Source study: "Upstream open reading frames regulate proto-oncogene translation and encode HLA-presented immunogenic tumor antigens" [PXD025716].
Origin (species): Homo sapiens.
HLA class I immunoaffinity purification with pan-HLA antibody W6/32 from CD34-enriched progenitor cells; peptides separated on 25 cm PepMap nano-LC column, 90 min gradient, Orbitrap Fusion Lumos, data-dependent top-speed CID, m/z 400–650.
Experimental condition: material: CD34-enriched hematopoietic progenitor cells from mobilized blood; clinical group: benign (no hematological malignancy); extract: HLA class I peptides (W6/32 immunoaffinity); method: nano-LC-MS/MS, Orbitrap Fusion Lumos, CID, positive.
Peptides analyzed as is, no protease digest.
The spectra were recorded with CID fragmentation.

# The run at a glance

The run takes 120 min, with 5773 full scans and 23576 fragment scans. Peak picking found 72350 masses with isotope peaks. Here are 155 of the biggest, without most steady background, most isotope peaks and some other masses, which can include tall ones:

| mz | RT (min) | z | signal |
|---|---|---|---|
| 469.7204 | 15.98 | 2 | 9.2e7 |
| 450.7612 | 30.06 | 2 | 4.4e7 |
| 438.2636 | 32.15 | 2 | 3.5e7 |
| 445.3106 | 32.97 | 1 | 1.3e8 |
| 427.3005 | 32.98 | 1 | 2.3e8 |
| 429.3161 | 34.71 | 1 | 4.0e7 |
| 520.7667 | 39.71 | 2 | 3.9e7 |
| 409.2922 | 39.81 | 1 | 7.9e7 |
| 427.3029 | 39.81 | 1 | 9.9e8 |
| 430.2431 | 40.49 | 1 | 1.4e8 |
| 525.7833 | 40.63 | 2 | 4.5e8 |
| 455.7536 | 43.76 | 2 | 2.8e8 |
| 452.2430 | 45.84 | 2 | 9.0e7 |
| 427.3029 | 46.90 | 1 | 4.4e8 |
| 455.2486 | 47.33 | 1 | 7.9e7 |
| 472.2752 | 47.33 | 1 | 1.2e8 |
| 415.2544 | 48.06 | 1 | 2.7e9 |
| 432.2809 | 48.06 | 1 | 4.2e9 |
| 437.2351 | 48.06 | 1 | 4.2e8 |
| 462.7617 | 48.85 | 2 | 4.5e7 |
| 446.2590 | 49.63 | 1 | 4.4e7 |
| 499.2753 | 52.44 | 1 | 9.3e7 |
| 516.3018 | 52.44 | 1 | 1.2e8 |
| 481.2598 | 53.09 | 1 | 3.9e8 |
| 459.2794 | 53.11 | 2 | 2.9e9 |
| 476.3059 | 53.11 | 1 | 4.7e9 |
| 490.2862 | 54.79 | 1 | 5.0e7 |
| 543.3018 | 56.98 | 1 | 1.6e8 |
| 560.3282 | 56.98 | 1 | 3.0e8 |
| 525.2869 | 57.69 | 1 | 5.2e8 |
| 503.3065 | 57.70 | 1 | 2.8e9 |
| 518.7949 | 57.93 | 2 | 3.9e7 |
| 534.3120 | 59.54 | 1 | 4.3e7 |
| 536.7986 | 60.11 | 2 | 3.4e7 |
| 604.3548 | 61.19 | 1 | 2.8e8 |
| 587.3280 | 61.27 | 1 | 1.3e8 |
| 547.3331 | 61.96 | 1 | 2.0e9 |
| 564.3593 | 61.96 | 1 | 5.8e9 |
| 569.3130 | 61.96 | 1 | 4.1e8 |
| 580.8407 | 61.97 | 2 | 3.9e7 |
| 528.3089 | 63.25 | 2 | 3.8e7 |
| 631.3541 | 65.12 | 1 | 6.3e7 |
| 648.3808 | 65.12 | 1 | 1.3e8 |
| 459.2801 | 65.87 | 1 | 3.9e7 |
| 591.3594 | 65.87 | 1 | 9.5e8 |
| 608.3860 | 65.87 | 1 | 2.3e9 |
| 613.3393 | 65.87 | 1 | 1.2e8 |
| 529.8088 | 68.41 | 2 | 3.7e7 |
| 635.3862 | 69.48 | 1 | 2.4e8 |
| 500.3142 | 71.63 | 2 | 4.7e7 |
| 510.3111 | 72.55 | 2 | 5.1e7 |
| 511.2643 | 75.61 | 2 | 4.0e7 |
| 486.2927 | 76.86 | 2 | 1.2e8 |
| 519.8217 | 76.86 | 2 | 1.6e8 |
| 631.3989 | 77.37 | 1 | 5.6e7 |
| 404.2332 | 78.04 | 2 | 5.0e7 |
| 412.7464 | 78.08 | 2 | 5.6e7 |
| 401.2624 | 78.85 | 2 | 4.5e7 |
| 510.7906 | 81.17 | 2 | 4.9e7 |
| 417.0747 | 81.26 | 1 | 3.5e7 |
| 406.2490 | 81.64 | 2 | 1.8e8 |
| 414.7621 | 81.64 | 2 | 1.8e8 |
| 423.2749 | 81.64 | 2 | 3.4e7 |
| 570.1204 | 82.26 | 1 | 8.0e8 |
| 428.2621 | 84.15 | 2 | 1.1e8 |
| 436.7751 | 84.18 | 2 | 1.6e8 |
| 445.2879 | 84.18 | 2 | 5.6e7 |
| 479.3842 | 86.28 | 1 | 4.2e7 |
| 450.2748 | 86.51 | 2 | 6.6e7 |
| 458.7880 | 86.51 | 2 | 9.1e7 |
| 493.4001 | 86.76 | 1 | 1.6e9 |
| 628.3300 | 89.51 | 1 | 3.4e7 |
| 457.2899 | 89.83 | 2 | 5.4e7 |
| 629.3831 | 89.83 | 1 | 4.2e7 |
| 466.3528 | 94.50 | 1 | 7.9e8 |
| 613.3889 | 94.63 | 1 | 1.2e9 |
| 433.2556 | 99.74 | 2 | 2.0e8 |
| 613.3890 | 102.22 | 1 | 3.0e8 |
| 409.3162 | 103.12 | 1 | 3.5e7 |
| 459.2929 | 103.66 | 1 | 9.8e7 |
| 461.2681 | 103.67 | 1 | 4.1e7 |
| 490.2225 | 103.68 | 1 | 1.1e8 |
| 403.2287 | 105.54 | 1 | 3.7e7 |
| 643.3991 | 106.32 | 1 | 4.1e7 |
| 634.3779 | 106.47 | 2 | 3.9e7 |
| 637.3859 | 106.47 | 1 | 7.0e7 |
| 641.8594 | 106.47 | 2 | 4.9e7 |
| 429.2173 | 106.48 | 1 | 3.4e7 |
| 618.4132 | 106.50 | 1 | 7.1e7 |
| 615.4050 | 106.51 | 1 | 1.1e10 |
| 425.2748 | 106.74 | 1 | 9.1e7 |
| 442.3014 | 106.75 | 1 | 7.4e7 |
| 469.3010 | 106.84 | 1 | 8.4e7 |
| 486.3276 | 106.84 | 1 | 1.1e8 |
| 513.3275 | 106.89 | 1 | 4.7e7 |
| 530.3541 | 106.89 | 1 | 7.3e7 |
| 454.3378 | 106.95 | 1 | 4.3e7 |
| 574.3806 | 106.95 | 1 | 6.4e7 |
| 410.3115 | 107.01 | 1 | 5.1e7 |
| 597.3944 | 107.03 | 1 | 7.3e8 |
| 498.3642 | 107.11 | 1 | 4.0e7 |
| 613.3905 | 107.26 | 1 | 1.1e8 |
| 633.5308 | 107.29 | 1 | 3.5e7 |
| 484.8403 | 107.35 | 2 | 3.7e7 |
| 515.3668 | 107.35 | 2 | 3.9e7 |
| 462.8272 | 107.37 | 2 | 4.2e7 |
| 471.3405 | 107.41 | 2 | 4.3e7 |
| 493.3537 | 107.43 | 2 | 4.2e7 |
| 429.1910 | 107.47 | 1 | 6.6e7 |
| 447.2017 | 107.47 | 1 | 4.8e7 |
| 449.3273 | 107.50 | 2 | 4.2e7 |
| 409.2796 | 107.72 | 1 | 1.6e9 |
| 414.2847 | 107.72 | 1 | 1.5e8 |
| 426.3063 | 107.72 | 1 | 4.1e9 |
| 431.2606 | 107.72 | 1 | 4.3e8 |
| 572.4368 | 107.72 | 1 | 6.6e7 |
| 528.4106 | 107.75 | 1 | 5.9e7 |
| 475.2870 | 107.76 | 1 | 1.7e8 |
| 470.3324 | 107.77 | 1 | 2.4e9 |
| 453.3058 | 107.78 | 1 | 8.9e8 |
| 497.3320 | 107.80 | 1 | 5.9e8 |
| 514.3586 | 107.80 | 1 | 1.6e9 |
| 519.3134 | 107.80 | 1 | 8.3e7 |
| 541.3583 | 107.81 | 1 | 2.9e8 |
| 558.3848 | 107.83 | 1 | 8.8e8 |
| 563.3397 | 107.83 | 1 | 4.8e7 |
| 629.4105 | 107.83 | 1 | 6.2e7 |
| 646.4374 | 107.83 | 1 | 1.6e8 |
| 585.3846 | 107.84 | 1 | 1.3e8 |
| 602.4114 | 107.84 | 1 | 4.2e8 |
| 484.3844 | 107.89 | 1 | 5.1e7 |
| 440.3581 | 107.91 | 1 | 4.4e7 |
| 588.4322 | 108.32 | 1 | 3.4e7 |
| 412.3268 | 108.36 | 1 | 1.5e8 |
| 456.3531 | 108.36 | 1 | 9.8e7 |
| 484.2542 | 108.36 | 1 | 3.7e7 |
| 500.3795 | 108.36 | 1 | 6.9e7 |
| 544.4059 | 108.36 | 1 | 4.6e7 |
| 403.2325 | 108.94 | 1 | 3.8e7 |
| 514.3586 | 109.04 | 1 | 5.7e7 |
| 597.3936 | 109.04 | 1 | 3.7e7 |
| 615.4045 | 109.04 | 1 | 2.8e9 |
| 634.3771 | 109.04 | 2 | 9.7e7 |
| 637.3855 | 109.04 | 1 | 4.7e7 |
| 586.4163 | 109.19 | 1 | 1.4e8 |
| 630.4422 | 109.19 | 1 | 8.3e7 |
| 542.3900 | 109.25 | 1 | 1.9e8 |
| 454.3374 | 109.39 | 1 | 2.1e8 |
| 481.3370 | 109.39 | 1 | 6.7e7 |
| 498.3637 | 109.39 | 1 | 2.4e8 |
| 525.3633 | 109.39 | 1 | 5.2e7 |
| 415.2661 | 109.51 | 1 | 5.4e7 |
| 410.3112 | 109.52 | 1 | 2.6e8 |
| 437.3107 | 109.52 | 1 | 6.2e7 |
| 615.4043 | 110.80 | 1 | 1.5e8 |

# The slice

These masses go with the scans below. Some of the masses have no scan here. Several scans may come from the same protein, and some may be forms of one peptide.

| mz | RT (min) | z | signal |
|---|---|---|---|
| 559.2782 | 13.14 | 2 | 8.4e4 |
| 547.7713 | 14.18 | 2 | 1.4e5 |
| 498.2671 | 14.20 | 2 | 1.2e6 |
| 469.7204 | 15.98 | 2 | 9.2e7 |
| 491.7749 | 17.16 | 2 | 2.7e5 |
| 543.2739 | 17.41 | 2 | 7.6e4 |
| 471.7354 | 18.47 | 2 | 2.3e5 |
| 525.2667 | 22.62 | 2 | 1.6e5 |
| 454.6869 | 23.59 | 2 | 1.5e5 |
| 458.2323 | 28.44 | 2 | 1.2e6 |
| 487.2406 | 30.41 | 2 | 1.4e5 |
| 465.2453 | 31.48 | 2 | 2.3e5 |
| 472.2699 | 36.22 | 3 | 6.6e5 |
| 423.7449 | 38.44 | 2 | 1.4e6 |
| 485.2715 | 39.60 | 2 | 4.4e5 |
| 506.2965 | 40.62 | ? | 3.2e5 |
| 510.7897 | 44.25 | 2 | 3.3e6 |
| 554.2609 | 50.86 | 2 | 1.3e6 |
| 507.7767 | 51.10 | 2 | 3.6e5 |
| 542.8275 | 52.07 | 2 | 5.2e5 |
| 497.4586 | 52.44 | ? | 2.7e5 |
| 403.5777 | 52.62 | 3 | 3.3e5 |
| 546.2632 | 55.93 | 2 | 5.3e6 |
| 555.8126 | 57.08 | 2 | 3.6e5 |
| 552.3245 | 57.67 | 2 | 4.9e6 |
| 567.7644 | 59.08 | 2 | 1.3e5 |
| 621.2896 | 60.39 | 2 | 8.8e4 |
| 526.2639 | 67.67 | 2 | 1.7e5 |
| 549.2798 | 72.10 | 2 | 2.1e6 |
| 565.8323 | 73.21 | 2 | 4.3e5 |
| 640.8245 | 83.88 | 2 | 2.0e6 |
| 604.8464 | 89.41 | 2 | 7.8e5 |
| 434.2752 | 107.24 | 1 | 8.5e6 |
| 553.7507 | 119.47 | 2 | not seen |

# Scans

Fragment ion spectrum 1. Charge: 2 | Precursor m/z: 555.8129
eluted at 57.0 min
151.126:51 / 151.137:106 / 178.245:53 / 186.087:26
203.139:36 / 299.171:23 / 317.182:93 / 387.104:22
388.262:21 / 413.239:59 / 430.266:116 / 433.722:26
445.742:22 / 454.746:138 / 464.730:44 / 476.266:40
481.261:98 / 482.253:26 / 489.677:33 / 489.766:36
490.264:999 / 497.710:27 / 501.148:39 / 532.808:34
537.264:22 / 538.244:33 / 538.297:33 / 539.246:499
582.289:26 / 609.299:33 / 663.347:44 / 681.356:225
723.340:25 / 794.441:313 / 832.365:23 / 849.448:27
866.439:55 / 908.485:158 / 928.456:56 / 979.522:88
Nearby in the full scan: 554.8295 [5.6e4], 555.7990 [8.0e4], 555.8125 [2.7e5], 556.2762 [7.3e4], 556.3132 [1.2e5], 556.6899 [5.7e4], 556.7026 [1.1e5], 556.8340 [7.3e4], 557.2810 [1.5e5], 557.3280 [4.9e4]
Top candidate: THIETVINAL (0.99)
Source protein: AP-2 complex subunit alpha-2 (AP2A2, O94973)
Matched peaks:
- b9++, 490.264
- b7+, 794.441
- b6+, 681.356
- b8+, 908.485
- b8++, 454.746
- y4+, 430.266
- b9-H2O++, 481.261
- y3+, 317.182
- b9+, 979.522
- y4-NH3+, 413.239
- b6-H2O+, 663.347
- y2+, 203.139
- NA internal, 186.087
- b5+, 582.289
- y3-H2O+, 299.171
- b8-H2O++, 445.742

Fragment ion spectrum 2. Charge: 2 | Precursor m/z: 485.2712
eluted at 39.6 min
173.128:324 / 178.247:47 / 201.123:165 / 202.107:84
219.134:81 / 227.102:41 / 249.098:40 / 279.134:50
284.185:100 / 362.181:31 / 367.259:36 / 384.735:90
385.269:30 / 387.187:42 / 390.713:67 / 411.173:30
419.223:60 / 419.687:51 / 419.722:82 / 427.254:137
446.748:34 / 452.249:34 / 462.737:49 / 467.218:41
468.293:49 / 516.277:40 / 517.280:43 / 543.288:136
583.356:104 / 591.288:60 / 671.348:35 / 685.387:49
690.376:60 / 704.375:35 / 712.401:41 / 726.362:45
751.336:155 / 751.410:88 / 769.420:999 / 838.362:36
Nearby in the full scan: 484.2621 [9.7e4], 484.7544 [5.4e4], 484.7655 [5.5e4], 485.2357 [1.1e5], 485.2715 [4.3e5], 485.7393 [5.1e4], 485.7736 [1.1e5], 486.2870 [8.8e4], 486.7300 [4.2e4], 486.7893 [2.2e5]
Top candidate: SLGERPPTL (0.99)
Source protein: FYVE, RhoGEF and PH domain-containing protein 5 (FGD5, Q6ZNL6)
Matched peaks:
- y7+, 769.420
- a2+, 173.128
- b2+, 201.123
- y4+, 427.254
- b5+, 543.288
- y5+, 583.356
- y7-H2O+, 751.410
- b8++, 419.722
- b4+, 387.187
- y6+, 712.401

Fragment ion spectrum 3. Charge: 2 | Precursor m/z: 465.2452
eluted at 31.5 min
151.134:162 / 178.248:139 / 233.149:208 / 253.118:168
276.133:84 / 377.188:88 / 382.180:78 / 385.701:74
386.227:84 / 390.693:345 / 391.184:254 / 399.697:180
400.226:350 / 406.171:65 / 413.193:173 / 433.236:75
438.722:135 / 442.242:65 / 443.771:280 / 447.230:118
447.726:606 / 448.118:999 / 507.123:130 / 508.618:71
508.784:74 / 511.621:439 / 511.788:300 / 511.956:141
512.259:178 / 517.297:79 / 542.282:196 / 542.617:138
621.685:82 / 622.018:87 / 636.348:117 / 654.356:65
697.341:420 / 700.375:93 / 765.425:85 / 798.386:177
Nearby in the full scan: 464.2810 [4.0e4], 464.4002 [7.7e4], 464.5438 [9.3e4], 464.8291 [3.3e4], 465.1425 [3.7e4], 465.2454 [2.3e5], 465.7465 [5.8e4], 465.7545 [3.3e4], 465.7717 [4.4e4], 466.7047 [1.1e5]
Top candidate: FQHVGQTL (0.99)
Source protein: Midasin (MDN1, Q9NU22)
Matched peaks:
- b6+, 697.341
- b7-H2O++, 390.693
- b7-NH3++, 391.184
- y2+, 233.149
- b7++, 399.697
- b4+, 512.259
- b7+, 798.386
- b3+, 413.193
- y6-H2O+, 636.348
- b2+, 276.133
- y5+, 517.297
- y6+, 654.356

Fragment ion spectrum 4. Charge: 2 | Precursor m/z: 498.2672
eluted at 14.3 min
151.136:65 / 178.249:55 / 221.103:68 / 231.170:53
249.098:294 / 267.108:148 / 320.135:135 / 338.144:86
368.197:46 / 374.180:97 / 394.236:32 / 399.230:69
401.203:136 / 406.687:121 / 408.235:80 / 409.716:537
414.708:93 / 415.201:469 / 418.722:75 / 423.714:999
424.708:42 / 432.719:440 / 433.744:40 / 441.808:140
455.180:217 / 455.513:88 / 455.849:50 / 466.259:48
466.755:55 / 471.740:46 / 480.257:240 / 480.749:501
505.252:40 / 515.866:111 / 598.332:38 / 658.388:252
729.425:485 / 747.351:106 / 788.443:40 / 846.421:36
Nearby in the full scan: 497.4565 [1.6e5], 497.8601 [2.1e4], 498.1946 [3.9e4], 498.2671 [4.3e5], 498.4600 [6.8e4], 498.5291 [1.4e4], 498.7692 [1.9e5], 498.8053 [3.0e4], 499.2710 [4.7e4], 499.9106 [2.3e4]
Top candidate: EHAGKNQVL (0.99)
Source protein: U5 small nuclear ribonucleoprotein 200 kDa helicase (SNRNP200, O75643)
Matched peaks:
- b8-H2O++, 423.714
- y7+, 729.425
- b8++, 432.719
- b2-H2O+, 249.098
- y6+, 658.388
- b2+, 267.108
- b3-H2O+, 320.135
- b7-H2O+, 747.351
- b7-H2O++, 374.180
- b3+, 338.144
- y2+, 231.170
- b5-H2O+, 505.252
- y8++, 433.744
- b8-H2O+, 846.421

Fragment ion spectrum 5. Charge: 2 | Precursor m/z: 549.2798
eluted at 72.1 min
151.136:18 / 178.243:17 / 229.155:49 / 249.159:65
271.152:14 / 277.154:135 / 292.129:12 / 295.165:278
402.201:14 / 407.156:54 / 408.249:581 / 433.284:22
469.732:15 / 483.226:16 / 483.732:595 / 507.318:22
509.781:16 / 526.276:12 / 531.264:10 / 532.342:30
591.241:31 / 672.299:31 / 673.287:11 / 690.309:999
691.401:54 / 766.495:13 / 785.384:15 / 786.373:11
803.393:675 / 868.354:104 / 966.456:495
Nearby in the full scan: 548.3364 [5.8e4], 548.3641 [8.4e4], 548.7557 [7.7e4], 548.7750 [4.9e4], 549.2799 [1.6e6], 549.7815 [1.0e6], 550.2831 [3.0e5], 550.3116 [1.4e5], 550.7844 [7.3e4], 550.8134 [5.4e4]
Top candidate: YQDPSVLYI (0.95)
Source protein: Histone deacetylase 7 (HDAC7, Q8WUI4)
Matched peaks:
- b6+, 690.309
- b7+, 803.393
- y3+, 408.249
- b8+, 966.456
- y2+, 295.165
- y2-H2O+, 277.154
- b3+, 407.156
- y6+, 691.401
- b6-H2O+, 672.299
- b5+, 591.241
- y4+, 507.318
- b7-H2O+, 785.384
- b2+, 292.129
- b6-NH3+, 673.287
- b7-NH3+, 786.373

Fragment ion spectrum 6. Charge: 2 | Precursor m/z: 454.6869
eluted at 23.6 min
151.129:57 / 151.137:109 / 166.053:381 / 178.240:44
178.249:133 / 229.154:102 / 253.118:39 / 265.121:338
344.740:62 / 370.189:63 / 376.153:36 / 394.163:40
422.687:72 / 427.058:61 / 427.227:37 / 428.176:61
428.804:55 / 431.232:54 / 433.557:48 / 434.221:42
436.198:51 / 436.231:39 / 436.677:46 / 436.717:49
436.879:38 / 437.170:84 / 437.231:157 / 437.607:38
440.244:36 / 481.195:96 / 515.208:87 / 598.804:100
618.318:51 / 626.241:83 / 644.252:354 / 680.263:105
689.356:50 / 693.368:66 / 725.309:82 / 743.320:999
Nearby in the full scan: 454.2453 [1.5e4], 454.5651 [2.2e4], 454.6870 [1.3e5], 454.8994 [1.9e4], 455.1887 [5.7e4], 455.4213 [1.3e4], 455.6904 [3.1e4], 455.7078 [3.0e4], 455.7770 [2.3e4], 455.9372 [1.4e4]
Top candidate: DPSQSEVM(ox) (0.99)
Source protein: Proteasome maturation protein (POMP, Q9Y244)
Matched peaks:
- b7+, 743.320
- y1+, 166.053
- b6+, 644.252
- y2+, 265.121
- y4+, 481.195
- b5+, 515.208
- b6-H2O+, 626.241
- b7-H2O+, 725.309
- parent-CH4SO++, 422.687
- b4+, 428.176
- y3+, 394.163
- y3-H2O+, 376.153

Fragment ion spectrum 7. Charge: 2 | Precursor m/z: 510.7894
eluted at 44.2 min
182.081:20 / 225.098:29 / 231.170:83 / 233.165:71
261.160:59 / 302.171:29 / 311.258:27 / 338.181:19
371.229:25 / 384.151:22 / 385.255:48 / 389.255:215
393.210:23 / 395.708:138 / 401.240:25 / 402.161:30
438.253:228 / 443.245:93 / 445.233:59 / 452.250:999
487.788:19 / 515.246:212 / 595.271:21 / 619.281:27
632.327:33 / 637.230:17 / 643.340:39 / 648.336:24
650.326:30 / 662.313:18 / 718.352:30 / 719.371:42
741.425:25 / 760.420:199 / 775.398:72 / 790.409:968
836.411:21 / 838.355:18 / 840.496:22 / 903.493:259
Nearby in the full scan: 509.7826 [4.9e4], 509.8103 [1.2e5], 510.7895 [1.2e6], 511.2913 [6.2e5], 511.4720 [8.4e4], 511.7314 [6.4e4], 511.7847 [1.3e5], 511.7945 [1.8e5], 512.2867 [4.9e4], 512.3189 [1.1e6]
Top candidate: FLKSGDAAIV (0.99)
Source protein: Elongation factor 1-alpha 1 (EEF1A1, P68104) (or a close relative)
Matched peaks:
- b9++, 452.250
- b8+, 790.409
- b9+, 903.493
- b3+, 389.255
- y8+, 760.420
- b8++, 395.708
- b9-H2O++, 443.245
- y2+, 231.170
- a2+, 233.165
- b2+, 261.160
- b7+, 719.371
- y7+, 632.327
- b6+, 648.336

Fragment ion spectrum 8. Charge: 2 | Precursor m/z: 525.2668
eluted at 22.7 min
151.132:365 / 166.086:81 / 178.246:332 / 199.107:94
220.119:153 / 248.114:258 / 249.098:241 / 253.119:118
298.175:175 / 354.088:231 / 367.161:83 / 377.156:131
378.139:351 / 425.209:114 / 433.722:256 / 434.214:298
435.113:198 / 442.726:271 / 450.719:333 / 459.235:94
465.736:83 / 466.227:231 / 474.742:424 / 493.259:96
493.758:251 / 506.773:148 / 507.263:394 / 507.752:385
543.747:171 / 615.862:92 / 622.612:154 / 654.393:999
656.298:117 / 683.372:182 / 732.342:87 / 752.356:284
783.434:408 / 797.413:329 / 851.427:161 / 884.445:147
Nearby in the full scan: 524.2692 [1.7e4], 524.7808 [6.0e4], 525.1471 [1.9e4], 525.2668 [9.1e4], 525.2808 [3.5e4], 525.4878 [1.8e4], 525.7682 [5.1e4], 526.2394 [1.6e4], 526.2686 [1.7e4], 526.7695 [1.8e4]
Top candidate: TPVKQENSF (0.99)
Source protein: Myocardin-related transcription factor A (MRTFA, Q969V6)
Matched peaks:
- y8++, 474.742
- b7+, 797.413
- b8-NH3++, 434.214
- y6+, 752.356
- b8++, 442.726
- b8-H2O++, 433.722
- y8-NH3++, 466.227
- b6+, 683.372
- b3+, 298.175
- y7+, 851.427
- b8+, 884.445
- y2+, 253.119
- b2+, 199.107
- y3+, 367.161
- y8-H2O++, 465.736
- y1+, 166.086

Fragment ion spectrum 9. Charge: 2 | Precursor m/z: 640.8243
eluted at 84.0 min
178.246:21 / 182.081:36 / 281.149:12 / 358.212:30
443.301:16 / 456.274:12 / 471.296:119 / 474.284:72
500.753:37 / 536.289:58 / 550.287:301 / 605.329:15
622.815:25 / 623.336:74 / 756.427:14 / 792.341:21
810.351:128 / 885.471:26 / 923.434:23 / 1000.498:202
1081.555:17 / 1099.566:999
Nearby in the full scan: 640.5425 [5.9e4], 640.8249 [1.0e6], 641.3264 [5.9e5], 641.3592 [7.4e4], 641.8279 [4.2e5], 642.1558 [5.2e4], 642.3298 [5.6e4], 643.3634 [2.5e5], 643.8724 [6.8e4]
Top candidate: LPFLPSTEDVY (0.98)
Source protein: HLA class II histocompatibility antigen, DR alpha chain (HLA-DRA, P01903)
Matched peaks:
- b10+, 1099.566
- b9+, 1000.498
- y7+, 810.351
- b4+, 471.296
- y1+, 182.081
- b3+, 358.212
- b8+, 885.471
- y8+, 923.434
- y7-H2O+, 792.341
- b10-H2O+, 1081.555
- a4+, 443.301
- b7+, 756.427
- y2+, 281.149

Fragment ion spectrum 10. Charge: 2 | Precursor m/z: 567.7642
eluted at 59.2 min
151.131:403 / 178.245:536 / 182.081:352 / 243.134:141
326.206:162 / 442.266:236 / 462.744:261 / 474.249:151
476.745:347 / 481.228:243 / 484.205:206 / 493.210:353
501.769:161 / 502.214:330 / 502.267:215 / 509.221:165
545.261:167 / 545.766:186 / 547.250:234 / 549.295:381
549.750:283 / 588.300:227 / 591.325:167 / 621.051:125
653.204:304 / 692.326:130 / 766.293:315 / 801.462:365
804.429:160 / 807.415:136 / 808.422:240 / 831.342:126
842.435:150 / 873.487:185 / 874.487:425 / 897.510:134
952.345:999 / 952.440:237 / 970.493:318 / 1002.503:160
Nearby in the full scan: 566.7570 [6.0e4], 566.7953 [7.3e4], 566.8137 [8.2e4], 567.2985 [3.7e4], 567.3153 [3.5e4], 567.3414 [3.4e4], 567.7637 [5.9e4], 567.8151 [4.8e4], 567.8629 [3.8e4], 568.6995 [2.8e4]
Top candidate: unidentified

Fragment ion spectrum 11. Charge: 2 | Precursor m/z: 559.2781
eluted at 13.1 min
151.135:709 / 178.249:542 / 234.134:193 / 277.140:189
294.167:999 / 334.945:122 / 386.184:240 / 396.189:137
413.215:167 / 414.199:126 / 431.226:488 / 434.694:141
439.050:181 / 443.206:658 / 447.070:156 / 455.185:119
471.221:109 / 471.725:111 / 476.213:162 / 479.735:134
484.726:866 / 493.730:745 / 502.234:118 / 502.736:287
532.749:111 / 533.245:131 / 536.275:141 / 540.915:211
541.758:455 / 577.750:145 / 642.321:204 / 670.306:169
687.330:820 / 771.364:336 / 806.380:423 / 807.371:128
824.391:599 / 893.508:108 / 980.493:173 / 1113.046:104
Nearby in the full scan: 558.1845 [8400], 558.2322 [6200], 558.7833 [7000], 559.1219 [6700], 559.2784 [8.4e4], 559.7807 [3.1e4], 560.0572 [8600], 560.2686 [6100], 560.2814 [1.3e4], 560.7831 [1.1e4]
Top candidate: HRHPNENTL (0.99)
Source protein: DNA polymerase zeta catalytic subunit (REV3L, O60673)
Matched peaks:
- b2+, 294.167
- b8-H2O++, 484.726
- y6+, 687.330
- b8++, 493.730
- b7++, 443.206
- y7+, 824.391
- b3+, 431.226
- y7-H2O+, 806.380
- b6+, 771.364
- b6++, 386.184
- b5+, 642.321
- b2-NH3+, 277.140
- y8+, 980.493
- y6-NH3+, 670.306
- b3-H2O+, 413.215
- b7-NH3++, 434.694
- b3-NH3+, 414.199
- PNEN internal, 455.185

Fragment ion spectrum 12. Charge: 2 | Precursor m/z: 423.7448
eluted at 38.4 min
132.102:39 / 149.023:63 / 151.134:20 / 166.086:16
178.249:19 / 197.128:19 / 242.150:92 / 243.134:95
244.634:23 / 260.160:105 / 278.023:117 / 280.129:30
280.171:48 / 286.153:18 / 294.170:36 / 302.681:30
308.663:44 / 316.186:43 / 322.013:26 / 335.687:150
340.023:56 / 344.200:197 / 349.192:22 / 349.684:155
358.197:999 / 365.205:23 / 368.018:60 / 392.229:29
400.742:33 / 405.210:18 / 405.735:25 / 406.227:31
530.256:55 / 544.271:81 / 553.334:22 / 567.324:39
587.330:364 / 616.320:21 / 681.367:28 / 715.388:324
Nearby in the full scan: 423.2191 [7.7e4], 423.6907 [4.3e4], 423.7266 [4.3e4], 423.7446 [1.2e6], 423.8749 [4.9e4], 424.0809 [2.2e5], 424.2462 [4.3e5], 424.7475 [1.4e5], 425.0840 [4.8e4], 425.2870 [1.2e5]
Top candidate: VHGPPVQL (0.99)
Source protein: Protein KRI1 homolog (KRI1, Q8N9T8)
Matched peaks:
- b7++, 358.197
- b6+, 587.330
- b7+, 715.388
- b7-NH3++, 349.684
- y2+, 260.160
- y2-NH3+, 243.134
- y2-H2O+, 242.150
- y1+, 132.102
- b6++, 294.170
- b5++, 244.634
- y5+, 553.334
- b7-H2O++, 349.192
- PV internal, 197.128

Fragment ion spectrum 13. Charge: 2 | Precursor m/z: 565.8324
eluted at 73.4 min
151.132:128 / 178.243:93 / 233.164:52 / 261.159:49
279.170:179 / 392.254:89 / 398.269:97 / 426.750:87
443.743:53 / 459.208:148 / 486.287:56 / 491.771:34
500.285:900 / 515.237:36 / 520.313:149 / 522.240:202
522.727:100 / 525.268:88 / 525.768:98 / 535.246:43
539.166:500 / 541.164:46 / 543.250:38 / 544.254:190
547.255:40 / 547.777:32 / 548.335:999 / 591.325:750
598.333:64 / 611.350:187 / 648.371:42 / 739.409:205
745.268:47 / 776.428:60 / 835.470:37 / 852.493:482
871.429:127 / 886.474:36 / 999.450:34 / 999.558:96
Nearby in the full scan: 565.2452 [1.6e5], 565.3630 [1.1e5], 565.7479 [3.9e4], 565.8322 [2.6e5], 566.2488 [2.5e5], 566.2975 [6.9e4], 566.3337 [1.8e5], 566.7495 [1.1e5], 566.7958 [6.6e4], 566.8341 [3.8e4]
Top candidate: ILQQQQLFL (0.65); alternatively LLQQQQLFL (0.35)
These differ only by I and L, which have the same mass.
Source protein: Myocardin-related transcription factor A (MRTFA, Q969V6) (or a close relative)
Matched peaks (first sequence):
- b7+, 852.493
- b6+, 739.409
- b5+, 611.350
- y2+, 279.170
- y4+, 520.313
- b8+, 999.558
- y3+, 392.254
- y6+, 776.428
- y2-H2O+, 261.159
- y5+, 648.371
- b7-NH3+, 835.470

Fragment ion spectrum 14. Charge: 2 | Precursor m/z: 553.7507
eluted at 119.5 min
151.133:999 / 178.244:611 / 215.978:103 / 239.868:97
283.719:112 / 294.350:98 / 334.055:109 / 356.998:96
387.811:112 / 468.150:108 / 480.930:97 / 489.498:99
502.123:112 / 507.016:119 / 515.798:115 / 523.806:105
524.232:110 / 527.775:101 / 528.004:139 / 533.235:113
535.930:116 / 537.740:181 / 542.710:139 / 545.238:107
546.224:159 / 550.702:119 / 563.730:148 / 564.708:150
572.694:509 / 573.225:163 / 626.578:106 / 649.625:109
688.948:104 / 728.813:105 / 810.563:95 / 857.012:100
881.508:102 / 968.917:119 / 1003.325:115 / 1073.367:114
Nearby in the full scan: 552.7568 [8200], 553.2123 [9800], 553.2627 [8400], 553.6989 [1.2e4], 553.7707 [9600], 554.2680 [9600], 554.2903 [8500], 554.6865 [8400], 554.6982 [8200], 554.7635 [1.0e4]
Top candidate: not identified

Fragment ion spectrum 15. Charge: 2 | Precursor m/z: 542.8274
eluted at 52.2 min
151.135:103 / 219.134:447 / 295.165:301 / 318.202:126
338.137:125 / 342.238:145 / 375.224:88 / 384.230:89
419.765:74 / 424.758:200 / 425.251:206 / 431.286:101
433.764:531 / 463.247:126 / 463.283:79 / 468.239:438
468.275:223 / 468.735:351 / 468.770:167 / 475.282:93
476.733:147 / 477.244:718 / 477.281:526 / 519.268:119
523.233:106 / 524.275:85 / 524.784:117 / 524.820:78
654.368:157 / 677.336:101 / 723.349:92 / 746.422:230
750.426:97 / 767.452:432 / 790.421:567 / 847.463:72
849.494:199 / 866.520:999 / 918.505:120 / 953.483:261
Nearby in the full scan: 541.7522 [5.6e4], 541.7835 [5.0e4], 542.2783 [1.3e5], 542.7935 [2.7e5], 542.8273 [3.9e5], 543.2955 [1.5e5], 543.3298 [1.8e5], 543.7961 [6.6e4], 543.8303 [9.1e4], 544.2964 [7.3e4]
Top candidate: QRQQLLVSL (0.99)
Source protein: Anaphase-promoting complex subunit 2 (ANAPC2, Q9UJX6)
Matched peaks:
- b7+, 866.520
- b7++, 433.764
- b8++, 477.281
- y2+, 219.134
- b6+, 767.452
- b8-H2O++, 468.275
- b7-NH3++, 425.251
- b7-H2O++, 424.758
- b7-NH3+, 849.494
- b8-NH3++, 468.770
- b5+, 654.368
- y3+, 318.202
- y4+, 431.286
- b6-NH3+, 750.426
- b6++, 384.230
- b6-H2O++, 375.224

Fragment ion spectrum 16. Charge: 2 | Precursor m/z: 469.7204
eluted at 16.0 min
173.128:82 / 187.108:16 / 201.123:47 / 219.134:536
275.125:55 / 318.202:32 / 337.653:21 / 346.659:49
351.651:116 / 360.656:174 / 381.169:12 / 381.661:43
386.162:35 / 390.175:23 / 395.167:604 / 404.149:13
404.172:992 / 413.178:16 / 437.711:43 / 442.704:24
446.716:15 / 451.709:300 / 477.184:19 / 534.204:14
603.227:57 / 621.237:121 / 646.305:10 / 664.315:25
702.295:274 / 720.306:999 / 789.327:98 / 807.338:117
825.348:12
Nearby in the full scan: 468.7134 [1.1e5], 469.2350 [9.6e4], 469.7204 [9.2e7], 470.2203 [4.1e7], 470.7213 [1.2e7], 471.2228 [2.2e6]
Top candidate: HHSDGSVSL (0.99)
Source protein: Tapasin (TAPBP, O15533)
Matched peaks:
- b7+, 720.306
- b8++, 404.172
- b8-H2O++, 395.167
- y2+, 219.134
- b7-H2O+, 702.295
- b7++, 360.656
- b6+, 621.237
- b8+, 807.338
- b7-H2O++, 351.651
- b8-H2O+, 789.327
- b6-H2O+, 603.227
- b2+, 275.125
- y2-H2O+, 201.123
- y3+, 318.202
- y7+, 664.315
- b4+, 477.184
- SV internal, 187.108
- b5+, 534.204
- y7-H2O+, 646.305

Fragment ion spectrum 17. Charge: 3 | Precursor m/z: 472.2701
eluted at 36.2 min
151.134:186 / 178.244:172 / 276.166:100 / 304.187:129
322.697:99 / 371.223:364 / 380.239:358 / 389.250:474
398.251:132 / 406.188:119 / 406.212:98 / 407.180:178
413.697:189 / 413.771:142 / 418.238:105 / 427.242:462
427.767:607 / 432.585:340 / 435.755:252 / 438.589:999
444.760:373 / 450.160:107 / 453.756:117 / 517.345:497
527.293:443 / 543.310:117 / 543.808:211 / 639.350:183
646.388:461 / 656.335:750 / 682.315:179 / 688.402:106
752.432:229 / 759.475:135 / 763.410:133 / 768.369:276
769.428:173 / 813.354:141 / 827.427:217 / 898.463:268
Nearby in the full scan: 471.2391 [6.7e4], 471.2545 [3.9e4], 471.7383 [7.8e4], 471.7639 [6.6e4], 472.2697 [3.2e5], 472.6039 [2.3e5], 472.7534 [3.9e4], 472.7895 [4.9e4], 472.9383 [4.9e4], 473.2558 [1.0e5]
Top candidate: RLQEELEKLRT (0.99)
Source protein: Ribosome-binding protein 1 (RRBP1, Q9P2E9)
Matched peaks:
- b5+, 656.335
- y4+, 517.345
- y3+, 389.250
- y5+, 646.388
- b4+, 527.293
- y7++, 444.760
- y6++, 380.239
- b7+, 898.463
- y7-H2O++, 435.755
- y6+, 759.475
- b3+, 398.251
- y2+, 276.166

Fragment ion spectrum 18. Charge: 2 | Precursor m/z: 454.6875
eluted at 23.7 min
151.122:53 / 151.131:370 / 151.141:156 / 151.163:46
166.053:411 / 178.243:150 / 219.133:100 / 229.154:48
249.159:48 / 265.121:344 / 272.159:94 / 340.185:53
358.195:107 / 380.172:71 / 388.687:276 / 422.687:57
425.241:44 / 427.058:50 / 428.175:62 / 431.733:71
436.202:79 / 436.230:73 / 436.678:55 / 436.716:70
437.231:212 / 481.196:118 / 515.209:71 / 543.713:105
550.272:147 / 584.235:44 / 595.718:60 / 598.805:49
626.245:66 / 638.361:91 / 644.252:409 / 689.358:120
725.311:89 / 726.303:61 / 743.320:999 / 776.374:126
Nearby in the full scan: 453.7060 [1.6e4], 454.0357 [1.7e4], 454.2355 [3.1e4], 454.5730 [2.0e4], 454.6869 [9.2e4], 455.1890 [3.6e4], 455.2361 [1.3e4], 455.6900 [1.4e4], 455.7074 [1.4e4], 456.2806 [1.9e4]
The same precursor as scan 6 and at about the same time. The peaks in common include that scan's b4+, b5+, b6+, b7+, y1+, y2+ and y4+.
Top candidate: DPSQSEVM(ox) (0.99)
Source protein: Proteasome maturation protein (POMP, Q9Y244)
Matched peaks:
- b7+, 743.320
- y1+, 166.053
- b6+, 644.252
- y2+, 265.121
- y4+, 481.196
- b7-H2O+, 725.311
- b5+, 515.209
- b6-H2O+, 626.245
- b4+, 428.175
- parent-CH4SO++, 422.687

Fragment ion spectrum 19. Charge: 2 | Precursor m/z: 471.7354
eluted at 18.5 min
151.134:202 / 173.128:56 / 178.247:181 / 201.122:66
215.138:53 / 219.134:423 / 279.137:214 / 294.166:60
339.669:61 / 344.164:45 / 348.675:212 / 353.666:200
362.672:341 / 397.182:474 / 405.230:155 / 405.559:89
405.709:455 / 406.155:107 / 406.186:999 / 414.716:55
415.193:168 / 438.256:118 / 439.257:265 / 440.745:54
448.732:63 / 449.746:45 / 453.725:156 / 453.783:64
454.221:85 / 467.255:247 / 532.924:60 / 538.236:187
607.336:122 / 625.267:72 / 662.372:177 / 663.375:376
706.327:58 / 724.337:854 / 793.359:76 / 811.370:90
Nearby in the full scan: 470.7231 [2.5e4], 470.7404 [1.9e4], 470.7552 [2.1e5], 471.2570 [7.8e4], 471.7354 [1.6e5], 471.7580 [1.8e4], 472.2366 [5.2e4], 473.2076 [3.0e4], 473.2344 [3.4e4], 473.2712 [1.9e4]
Top candidate: HREDSVSL (0.99)
Source protein: Transcription factor 12 (TCF12, Q99081)
Matched peaks:
- b7++, 406.186
- b6+, 724.337
- b7-H2O++, 397.182
- y2+, 219.134
- b6++, 362.672
- b6-H2O++, 353.666
- b4+, 538.236
- y4+, 405.230
- b7+, 811.370
- b7-H2O+, 793.359
- b5+, 625.267
- y2-H2O+, 201.122
- b2+, 294.166
- b6-H2O+, 706.327

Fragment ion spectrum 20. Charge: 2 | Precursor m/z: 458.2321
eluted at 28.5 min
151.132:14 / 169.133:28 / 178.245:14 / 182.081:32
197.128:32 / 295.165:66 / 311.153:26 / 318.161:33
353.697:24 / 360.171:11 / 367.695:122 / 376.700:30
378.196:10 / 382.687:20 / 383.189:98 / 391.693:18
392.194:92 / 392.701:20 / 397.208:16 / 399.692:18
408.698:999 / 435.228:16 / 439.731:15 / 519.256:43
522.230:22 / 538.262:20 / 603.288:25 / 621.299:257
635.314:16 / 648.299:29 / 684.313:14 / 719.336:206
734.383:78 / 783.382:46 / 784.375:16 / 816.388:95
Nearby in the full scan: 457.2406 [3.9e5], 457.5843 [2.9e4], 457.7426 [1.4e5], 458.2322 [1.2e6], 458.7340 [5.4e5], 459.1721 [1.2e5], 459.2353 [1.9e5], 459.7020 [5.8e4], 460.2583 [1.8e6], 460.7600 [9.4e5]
Top candidate: VPAESHIY (0.99)
Source protein: Leukocyte antigen CD37 (CD37, P11049)
Matched peaks:
- y7++, 408.698
- b6+, 621.299
- y6+, 719.336
- b7++, 367.695
- y7+, 816.388
- b7+, 734.383
- y2+, 295.165
- y4+, 519.256
- b2+, 197.128
- y1+, 182.081
- y5+, 648.299
- a2+, 169.133
- b6++, 311.153
- b6-H2O+, 603.288
- PAESH internal, 522.230
- y7-H2O++, 399.692
- b4+, 397.208
- PAESHI internal, 635.314
- y6++, 360.171

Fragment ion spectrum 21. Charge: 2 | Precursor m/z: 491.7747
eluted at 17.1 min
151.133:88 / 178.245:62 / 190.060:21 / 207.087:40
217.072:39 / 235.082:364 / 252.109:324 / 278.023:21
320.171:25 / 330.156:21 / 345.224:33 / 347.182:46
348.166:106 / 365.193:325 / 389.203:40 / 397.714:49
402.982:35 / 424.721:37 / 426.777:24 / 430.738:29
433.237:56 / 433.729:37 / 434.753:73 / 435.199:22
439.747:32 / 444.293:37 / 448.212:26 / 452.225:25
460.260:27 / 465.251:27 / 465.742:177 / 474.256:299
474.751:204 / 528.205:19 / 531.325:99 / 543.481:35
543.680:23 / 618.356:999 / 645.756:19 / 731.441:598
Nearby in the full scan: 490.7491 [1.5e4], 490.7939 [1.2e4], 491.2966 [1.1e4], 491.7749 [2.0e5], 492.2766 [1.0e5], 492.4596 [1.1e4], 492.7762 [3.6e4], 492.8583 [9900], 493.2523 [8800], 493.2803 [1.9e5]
Top candidate: NHISSVRAV (0.99)
Source protein: tRNA (34-2'-O)-methyltransferase regulator WDR6 (WDR6, Q9NNW5)
Matched peaks:
- y6+, 618.356
- y7+, 731.441
- b2-NH3+, 235.082
- b3+, 365.193
- b2+, 252.109
- b3-NH3+, 348.166
- y5+, 531.325
- y8++, 434.753
- b8++, 433.237
- b7++, 397.714
- b3-H2O+, 347.182
- b7-NH3++, 389.203
- b8-NH3++, 424.721
- y4+, 444.293
- y3+, 345.224
- b4+, 452.225
- b4-NH3+, 435.199

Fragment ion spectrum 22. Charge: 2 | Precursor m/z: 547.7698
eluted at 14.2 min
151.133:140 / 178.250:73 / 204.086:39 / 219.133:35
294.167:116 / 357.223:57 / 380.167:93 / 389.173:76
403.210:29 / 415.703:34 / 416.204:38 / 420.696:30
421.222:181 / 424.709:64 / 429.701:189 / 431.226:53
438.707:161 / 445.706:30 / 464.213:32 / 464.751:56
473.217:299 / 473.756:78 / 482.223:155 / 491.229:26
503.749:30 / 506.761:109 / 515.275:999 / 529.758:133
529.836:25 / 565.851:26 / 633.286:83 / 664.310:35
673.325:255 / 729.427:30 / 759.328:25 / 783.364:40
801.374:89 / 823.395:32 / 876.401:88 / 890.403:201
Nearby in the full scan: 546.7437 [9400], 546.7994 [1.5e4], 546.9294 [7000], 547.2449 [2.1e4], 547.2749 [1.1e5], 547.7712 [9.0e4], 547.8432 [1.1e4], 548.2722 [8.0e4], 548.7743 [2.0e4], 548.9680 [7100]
Compared with scan 16, the neutral mass is about 156.10 Da heavier. Shared peaks include scan 16's y2+ and y7+. Moved by the same mass, divided by the ion's charge: scan 16's b2+ to 431.226 (b3+ here), b4+ to 633.286 (b5+ here), b7+ to 876.401 (b8+ here), b7++ to 438.707 (b8++ here), b8++ to 482.223 (b9++ here).
Top candidate: RHHSDGSVSL (0.99)
Source protein: Tapasin (TAPBP, O15533)
Matched peaks:
- b9-H2O++, 473.217
- b8-H2O++, 429.701
- b8++, 438.707
- b9++, 482.223
- b2+, 294.167
- b7-H2O++, 380.167
- y8+, 801.374
- b8+, 876.401
- b5+, 633.286
- b7++, 389.173
- b3+, 431.226
- y8-H2O+, 783.364
- y2+, 219.133
- y7+, 664.310
- b7-H2O+, 759.328

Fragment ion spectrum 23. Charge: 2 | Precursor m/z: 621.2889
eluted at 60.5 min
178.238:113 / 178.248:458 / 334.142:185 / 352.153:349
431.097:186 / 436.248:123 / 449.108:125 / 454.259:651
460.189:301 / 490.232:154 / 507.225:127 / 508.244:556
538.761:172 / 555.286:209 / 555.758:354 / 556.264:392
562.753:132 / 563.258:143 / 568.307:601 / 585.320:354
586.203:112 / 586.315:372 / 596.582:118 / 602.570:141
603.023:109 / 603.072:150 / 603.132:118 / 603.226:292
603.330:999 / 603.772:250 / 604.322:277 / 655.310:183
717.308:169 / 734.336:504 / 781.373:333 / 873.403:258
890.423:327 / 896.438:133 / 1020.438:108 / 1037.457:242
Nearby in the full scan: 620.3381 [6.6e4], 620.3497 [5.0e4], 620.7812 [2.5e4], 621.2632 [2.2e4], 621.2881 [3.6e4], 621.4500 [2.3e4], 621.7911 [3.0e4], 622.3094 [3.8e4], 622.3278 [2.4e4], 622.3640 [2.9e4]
Top candidate: YVEDNLGVM(ox)SV (0.90)
Source protein: Cytosolic Fe-S cluster assembly factor NUBP1 (NUBP1, P53384)
Matched peaks:
- y5+, 508.244
- b6+, 734.336
- y3+, 352.153
- b8+, 890.423
- b8-NH3+, 873.403
- b9+, 1037.457
- y3-H2O+, 334.142
- b6-NH3+, 717.308
- y5-H2O+, 490.232
- b9-NH3+, 1020.438

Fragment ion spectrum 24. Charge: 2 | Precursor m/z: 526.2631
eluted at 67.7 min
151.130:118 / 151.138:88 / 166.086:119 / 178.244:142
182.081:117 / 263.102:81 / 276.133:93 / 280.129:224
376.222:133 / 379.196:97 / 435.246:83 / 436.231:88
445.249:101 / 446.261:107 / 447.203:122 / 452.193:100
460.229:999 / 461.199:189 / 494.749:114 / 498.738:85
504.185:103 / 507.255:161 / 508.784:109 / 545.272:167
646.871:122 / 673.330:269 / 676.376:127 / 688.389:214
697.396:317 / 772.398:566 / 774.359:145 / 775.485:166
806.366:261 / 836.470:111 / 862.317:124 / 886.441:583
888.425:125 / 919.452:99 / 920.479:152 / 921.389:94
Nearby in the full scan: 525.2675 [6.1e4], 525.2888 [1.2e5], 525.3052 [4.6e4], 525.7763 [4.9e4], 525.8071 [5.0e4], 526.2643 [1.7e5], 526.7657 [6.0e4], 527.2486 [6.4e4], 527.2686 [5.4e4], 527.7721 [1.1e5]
Top candidate: YPNGLQVNF (0.60); alternatively EARSTQVNF (0.25)
The evidence is split between these peptides.
Matched peaks (first sequence):
- b8+, 886.441
- b7+, 772.398
- b6+, 673.330
- y2+, 280.129
- b5+, 545.272
- y4+, 507.255
- y1+, 166.086
- y3+, 379.196
- y2-NH3+, 263.102

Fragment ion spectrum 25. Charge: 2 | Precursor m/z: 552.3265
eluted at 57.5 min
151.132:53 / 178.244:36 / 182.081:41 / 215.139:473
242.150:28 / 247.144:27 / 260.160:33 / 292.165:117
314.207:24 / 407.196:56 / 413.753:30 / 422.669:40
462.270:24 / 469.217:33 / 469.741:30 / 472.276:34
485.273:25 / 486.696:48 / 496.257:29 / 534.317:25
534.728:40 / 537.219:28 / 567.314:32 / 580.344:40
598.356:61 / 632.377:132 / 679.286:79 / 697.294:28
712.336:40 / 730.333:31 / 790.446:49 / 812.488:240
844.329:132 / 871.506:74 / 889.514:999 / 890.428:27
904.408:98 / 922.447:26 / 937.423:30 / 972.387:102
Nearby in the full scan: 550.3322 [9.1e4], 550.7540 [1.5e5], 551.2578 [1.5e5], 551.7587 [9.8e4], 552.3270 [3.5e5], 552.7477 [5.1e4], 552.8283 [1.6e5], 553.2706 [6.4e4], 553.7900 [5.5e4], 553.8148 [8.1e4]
Top candidate: YKIGGIGTVPV (0.99)
Source protein: Elongation factor 1-alpha 1 (EEF1A1, P68104) (or a close relative)
Matched peaks:
- b9+, 889.514
- y2+, 215.139
- y9+, 812.488
- b6+, 632.377
- b2+, 292.165
- b9-H2O+, 871.506
- b8+, 790.446
- y5+, 472.276
- b10-NH3++, 485.273
- b4+, 462.270
- y3+, 314.207

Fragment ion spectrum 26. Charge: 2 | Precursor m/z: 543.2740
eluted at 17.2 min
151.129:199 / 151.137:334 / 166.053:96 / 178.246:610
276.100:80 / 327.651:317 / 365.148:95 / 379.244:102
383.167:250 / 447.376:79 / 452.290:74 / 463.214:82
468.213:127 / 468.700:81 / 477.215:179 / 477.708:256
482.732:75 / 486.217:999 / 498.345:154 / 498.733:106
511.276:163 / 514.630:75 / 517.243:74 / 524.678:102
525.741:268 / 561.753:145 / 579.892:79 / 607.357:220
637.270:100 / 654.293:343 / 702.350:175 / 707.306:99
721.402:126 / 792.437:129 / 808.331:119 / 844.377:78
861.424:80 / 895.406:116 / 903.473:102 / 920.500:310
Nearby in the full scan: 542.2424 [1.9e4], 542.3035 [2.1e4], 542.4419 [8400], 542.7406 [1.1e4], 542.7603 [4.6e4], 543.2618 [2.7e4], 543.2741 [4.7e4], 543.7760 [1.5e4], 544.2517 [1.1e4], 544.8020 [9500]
Top candidate: KLHDINAQM(ox) (0.99)
Source protein: AP-2 complex subunit beta (AP2B1, P63010)
Matched peaks:
- b8+, 920.500
- b5+, 607.357
- parent-CH4SO++, 511.276
- b7+, 792.437
- b6+, 721.402
- b3+, 379.244
- b8-NH3+, 903.473
- y6+, 707.306
- y1+, 166.053
- y3+, 365.148
- y2-H2O+, 276.100
- y7+, 844.377

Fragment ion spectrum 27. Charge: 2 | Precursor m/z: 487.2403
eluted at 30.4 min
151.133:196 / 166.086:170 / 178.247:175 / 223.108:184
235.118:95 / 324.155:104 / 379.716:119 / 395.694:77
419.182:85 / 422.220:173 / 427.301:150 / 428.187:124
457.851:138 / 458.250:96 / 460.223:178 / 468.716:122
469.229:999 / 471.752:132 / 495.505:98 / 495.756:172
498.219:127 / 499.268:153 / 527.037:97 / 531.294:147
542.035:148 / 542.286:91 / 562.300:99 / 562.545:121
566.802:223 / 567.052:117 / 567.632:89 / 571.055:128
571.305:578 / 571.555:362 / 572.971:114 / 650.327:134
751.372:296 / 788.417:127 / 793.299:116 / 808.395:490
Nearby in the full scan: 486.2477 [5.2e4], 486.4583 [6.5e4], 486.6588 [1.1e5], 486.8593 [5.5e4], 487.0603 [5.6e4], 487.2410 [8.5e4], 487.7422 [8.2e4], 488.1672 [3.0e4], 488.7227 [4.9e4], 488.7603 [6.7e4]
Top candidate: HPLQSSTGF (0.99)
Source protein: Transmembrane protein 131 (TMEM131, Q92545)
Matched peaks:
- b8+, 808.395
- b7+, 751.372
- y2+, 223.108
- y1+, 166.086
- b6+, 650.327
- y5+, 498.219
- y3+, 324.155
- b4-H2O+, 458.250
- b2+, 235.118
- b8-H2O++, 395.694

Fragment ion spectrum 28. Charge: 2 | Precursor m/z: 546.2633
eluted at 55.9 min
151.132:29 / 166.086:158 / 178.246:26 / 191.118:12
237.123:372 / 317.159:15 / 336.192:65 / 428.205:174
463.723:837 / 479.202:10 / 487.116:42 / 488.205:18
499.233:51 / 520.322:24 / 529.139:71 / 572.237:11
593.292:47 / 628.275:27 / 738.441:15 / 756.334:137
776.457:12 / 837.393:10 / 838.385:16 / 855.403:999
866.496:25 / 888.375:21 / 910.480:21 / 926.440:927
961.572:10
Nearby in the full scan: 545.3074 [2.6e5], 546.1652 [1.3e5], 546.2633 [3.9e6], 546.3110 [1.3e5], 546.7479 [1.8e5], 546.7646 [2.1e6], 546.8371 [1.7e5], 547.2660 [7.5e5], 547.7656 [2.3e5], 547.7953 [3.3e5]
Top candidate: MPAAQEGAVAF (0.99)
Source protein: Tapasin (TAPBP, O15533)
Matched peaks:
- b9+, 855.403
- b10+, 926.440
- y2+, 237.123
- y1+, 166.086
- b8+, 756.334
- y3+, 336.192
- b5+, 499.233
- y6+, 593.292
- b6+, 628.275
- b9-H2O+, 837.393

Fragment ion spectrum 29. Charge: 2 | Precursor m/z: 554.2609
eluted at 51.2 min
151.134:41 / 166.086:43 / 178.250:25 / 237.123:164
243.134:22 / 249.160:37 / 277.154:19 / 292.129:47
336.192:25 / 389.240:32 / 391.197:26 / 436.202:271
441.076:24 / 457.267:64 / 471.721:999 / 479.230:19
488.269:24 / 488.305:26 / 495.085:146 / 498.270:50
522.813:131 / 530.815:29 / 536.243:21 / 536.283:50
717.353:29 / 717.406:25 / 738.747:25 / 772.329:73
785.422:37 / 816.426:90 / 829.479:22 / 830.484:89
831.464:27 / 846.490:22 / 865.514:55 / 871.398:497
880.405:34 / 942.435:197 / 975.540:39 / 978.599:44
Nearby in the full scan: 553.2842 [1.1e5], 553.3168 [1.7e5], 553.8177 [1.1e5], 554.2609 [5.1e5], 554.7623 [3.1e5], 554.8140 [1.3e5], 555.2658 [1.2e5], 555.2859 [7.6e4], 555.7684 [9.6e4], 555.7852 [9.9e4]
Compared with scan 28, this peptide measures about 16.00 Da heavier. Shared peaks include that scan's y1+, y2+ and y3+. Moved by the same mass: that scan's b8+ to 772.329, b9+ to 871.398, b10+ to 942.435.
Top candidate: M(ox)PAAQEGAVAF (0.90)
Source protein: Tapasin (TAPBP, O15533)
Matched peaks:
- b9+, 871.398
- b10+, 942.435
- y2+, 237.123
- b8+, 772.329
- y1+, 166.086
- y3+, 336.192
Probable second peptide in the scan: YLNVQVKEL (2+, m/z 553.32): b2+ 277.154, y3+ 389.240, b3+ 391.197, y4+ 488.305, y7+ 829.479

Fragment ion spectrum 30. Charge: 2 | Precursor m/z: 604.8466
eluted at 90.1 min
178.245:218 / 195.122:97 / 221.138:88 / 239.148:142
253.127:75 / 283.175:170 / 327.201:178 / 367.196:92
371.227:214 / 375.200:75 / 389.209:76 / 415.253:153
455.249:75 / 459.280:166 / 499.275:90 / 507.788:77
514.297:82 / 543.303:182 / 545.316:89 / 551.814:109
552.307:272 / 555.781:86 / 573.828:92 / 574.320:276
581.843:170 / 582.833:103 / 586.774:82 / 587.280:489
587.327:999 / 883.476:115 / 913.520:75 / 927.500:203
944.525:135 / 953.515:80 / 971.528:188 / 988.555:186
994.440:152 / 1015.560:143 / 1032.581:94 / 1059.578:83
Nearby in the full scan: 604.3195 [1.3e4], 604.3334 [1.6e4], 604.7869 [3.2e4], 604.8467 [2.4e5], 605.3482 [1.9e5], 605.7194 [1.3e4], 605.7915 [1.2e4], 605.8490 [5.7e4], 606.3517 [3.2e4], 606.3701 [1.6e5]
Top candidate: no confident match

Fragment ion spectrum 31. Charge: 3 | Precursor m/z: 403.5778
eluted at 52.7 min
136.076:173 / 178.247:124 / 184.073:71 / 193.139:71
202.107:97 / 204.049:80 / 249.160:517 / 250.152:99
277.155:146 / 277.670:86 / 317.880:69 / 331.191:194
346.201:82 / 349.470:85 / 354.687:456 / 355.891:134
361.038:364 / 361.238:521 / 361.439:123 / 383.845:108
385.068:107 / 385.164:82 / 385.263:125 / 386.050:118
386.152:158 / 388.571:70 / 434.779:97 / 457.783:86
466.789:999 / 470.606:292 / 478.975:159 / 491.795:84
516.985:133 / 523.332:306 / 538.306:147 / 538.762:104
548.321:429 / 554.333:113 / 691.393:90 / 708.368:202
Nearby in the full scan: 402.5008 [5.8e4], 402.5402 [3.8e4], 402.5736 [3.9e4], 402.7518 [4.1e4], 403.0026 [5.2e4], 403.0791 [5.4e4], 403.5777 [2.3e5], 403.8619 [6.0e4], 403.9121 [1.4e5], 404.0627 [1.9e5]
Top candidate: YLLKHFFKL (0.99)
Source protein: Phosphatidylinositol 3-kinase regulatory subunit alpha (PIK3R1, P27986)
Matched peaks:
- y7++, 466.789
- a2+, 249.160
- y8++, 523.332
- Imm-Y, 136.076
- b2+, 277.155
- y4+, 554.333
- y5+, 691.393
- y4++, 277.670
- y5++, 346.201

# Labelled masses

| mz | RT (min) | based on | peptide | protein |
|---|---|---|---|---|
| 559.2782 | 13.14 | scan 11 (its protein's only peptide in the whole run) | HRHPNENTL | REV3L (rests on one peptide) |
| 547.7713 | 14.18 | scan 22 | RHHSDGSVSL | TAPBP |
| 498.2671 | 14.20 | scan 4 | EHAGKNQVL | SNRNP200 |
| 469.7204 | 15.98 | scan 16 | HHSDGSVSL | TAPBP |
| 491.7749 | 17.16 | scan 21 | NHISSVRAV | WDR6 |
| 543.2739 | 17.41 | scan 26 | KLHDINAQM(ox) | AP2B1 |
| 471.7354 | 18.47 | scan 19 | HREDSVSL | TCF12 |
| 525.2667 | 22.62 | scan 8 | TPVKQENSF | MRTFA |
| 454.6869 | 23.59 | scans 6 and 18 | DPSQSEVM(ox) | POMP |
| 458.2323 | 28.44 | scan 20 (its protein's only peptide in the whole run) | VPAESHIY | CD37 (rests on one peptide) |
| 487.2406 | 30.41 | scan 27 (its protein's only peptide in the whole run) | HPLQSSTGF | TMEM131 (rests on one peptide) |
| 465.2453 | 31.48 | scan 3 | FQHVGQTL | MDN1 |
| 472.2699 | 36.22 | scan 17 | RLQEELEKLRT | RRBP1 |
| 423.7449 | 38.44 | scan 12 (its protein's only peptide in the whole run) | VHGPPVQL | KRI1 (rests on one peptide) |
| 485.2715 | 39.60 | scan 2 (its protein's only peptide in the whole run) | SLGERPPTL | FGD5 (rests on one peptide) |
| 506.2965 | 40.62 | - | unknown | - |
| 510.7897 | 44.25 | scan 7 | FLKSGDAAIV | EEF1A1 (or a close relative) |
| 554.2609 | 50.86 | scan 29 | M(ox)PAAQEGAVAF | TAPBP |
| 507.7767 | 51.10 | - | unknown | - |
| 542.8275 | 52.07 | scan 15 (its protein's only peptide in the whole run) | QRQQLLVSL | ANAPC2 (rests on one peptide) |
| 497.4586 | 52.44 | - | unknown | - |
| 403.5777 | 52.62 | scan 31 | YLLKHFFKL | PIK3R1 |
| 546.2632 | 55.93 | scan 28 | MPAAQEGAVAF | TAPBP |
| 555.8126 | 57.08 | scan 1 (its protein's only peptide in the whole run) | THIETVINAL | AP2A2 (rests on one peptide) |
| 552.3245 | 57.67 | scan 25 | YKIGGIGTVPV | EEF1A1 (or a close relative) |
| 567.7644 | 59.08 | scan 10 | unknown | - |
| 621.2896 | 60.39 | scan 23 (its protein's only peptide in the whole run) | YVEDNLGVM(ox)SV | NUBP1 (rests on one peptide) |
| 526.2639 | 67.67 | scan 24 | YPNGLQVNF (uncertain) | - |
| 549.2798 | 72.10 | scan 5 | YQDPSVLYI | HDAC7 |
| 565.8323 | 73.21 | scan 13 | ILQQQQLFL (I or L uncertain) | MRTFA (or a close relative) |
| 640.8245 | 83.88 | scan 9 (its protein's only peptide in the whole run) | LPFLPSTEDVY | HLA-DRA (rests on one peptide) |
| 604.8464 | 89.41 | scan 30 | unknown | - |
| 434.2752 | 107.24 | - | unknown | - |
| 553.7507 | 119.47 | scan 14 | unknown | - |

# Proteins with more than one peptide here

- Scans 7 and 25: 2 peptides of Elongation factor 1-alpha 1 (EEF1A1, P68104). These scans cover residues 254-264 and 393-402 of its 462 residues. Each could also come from a close relative.
- Scans 8 and 13: 2 peptides of Myocardin-related transcription factor A (MRTFA, Q969V6). These scans cover residues 262-270 and 573-581 of its 931 residues. 1 of the peptides could also come from a close relative.
- Scans 16, 22, 28 and 29: 3 peptides of Tapasin (TAPBP, O15533). These scans cover residues 228-238 and 353-362 of its 448 residues.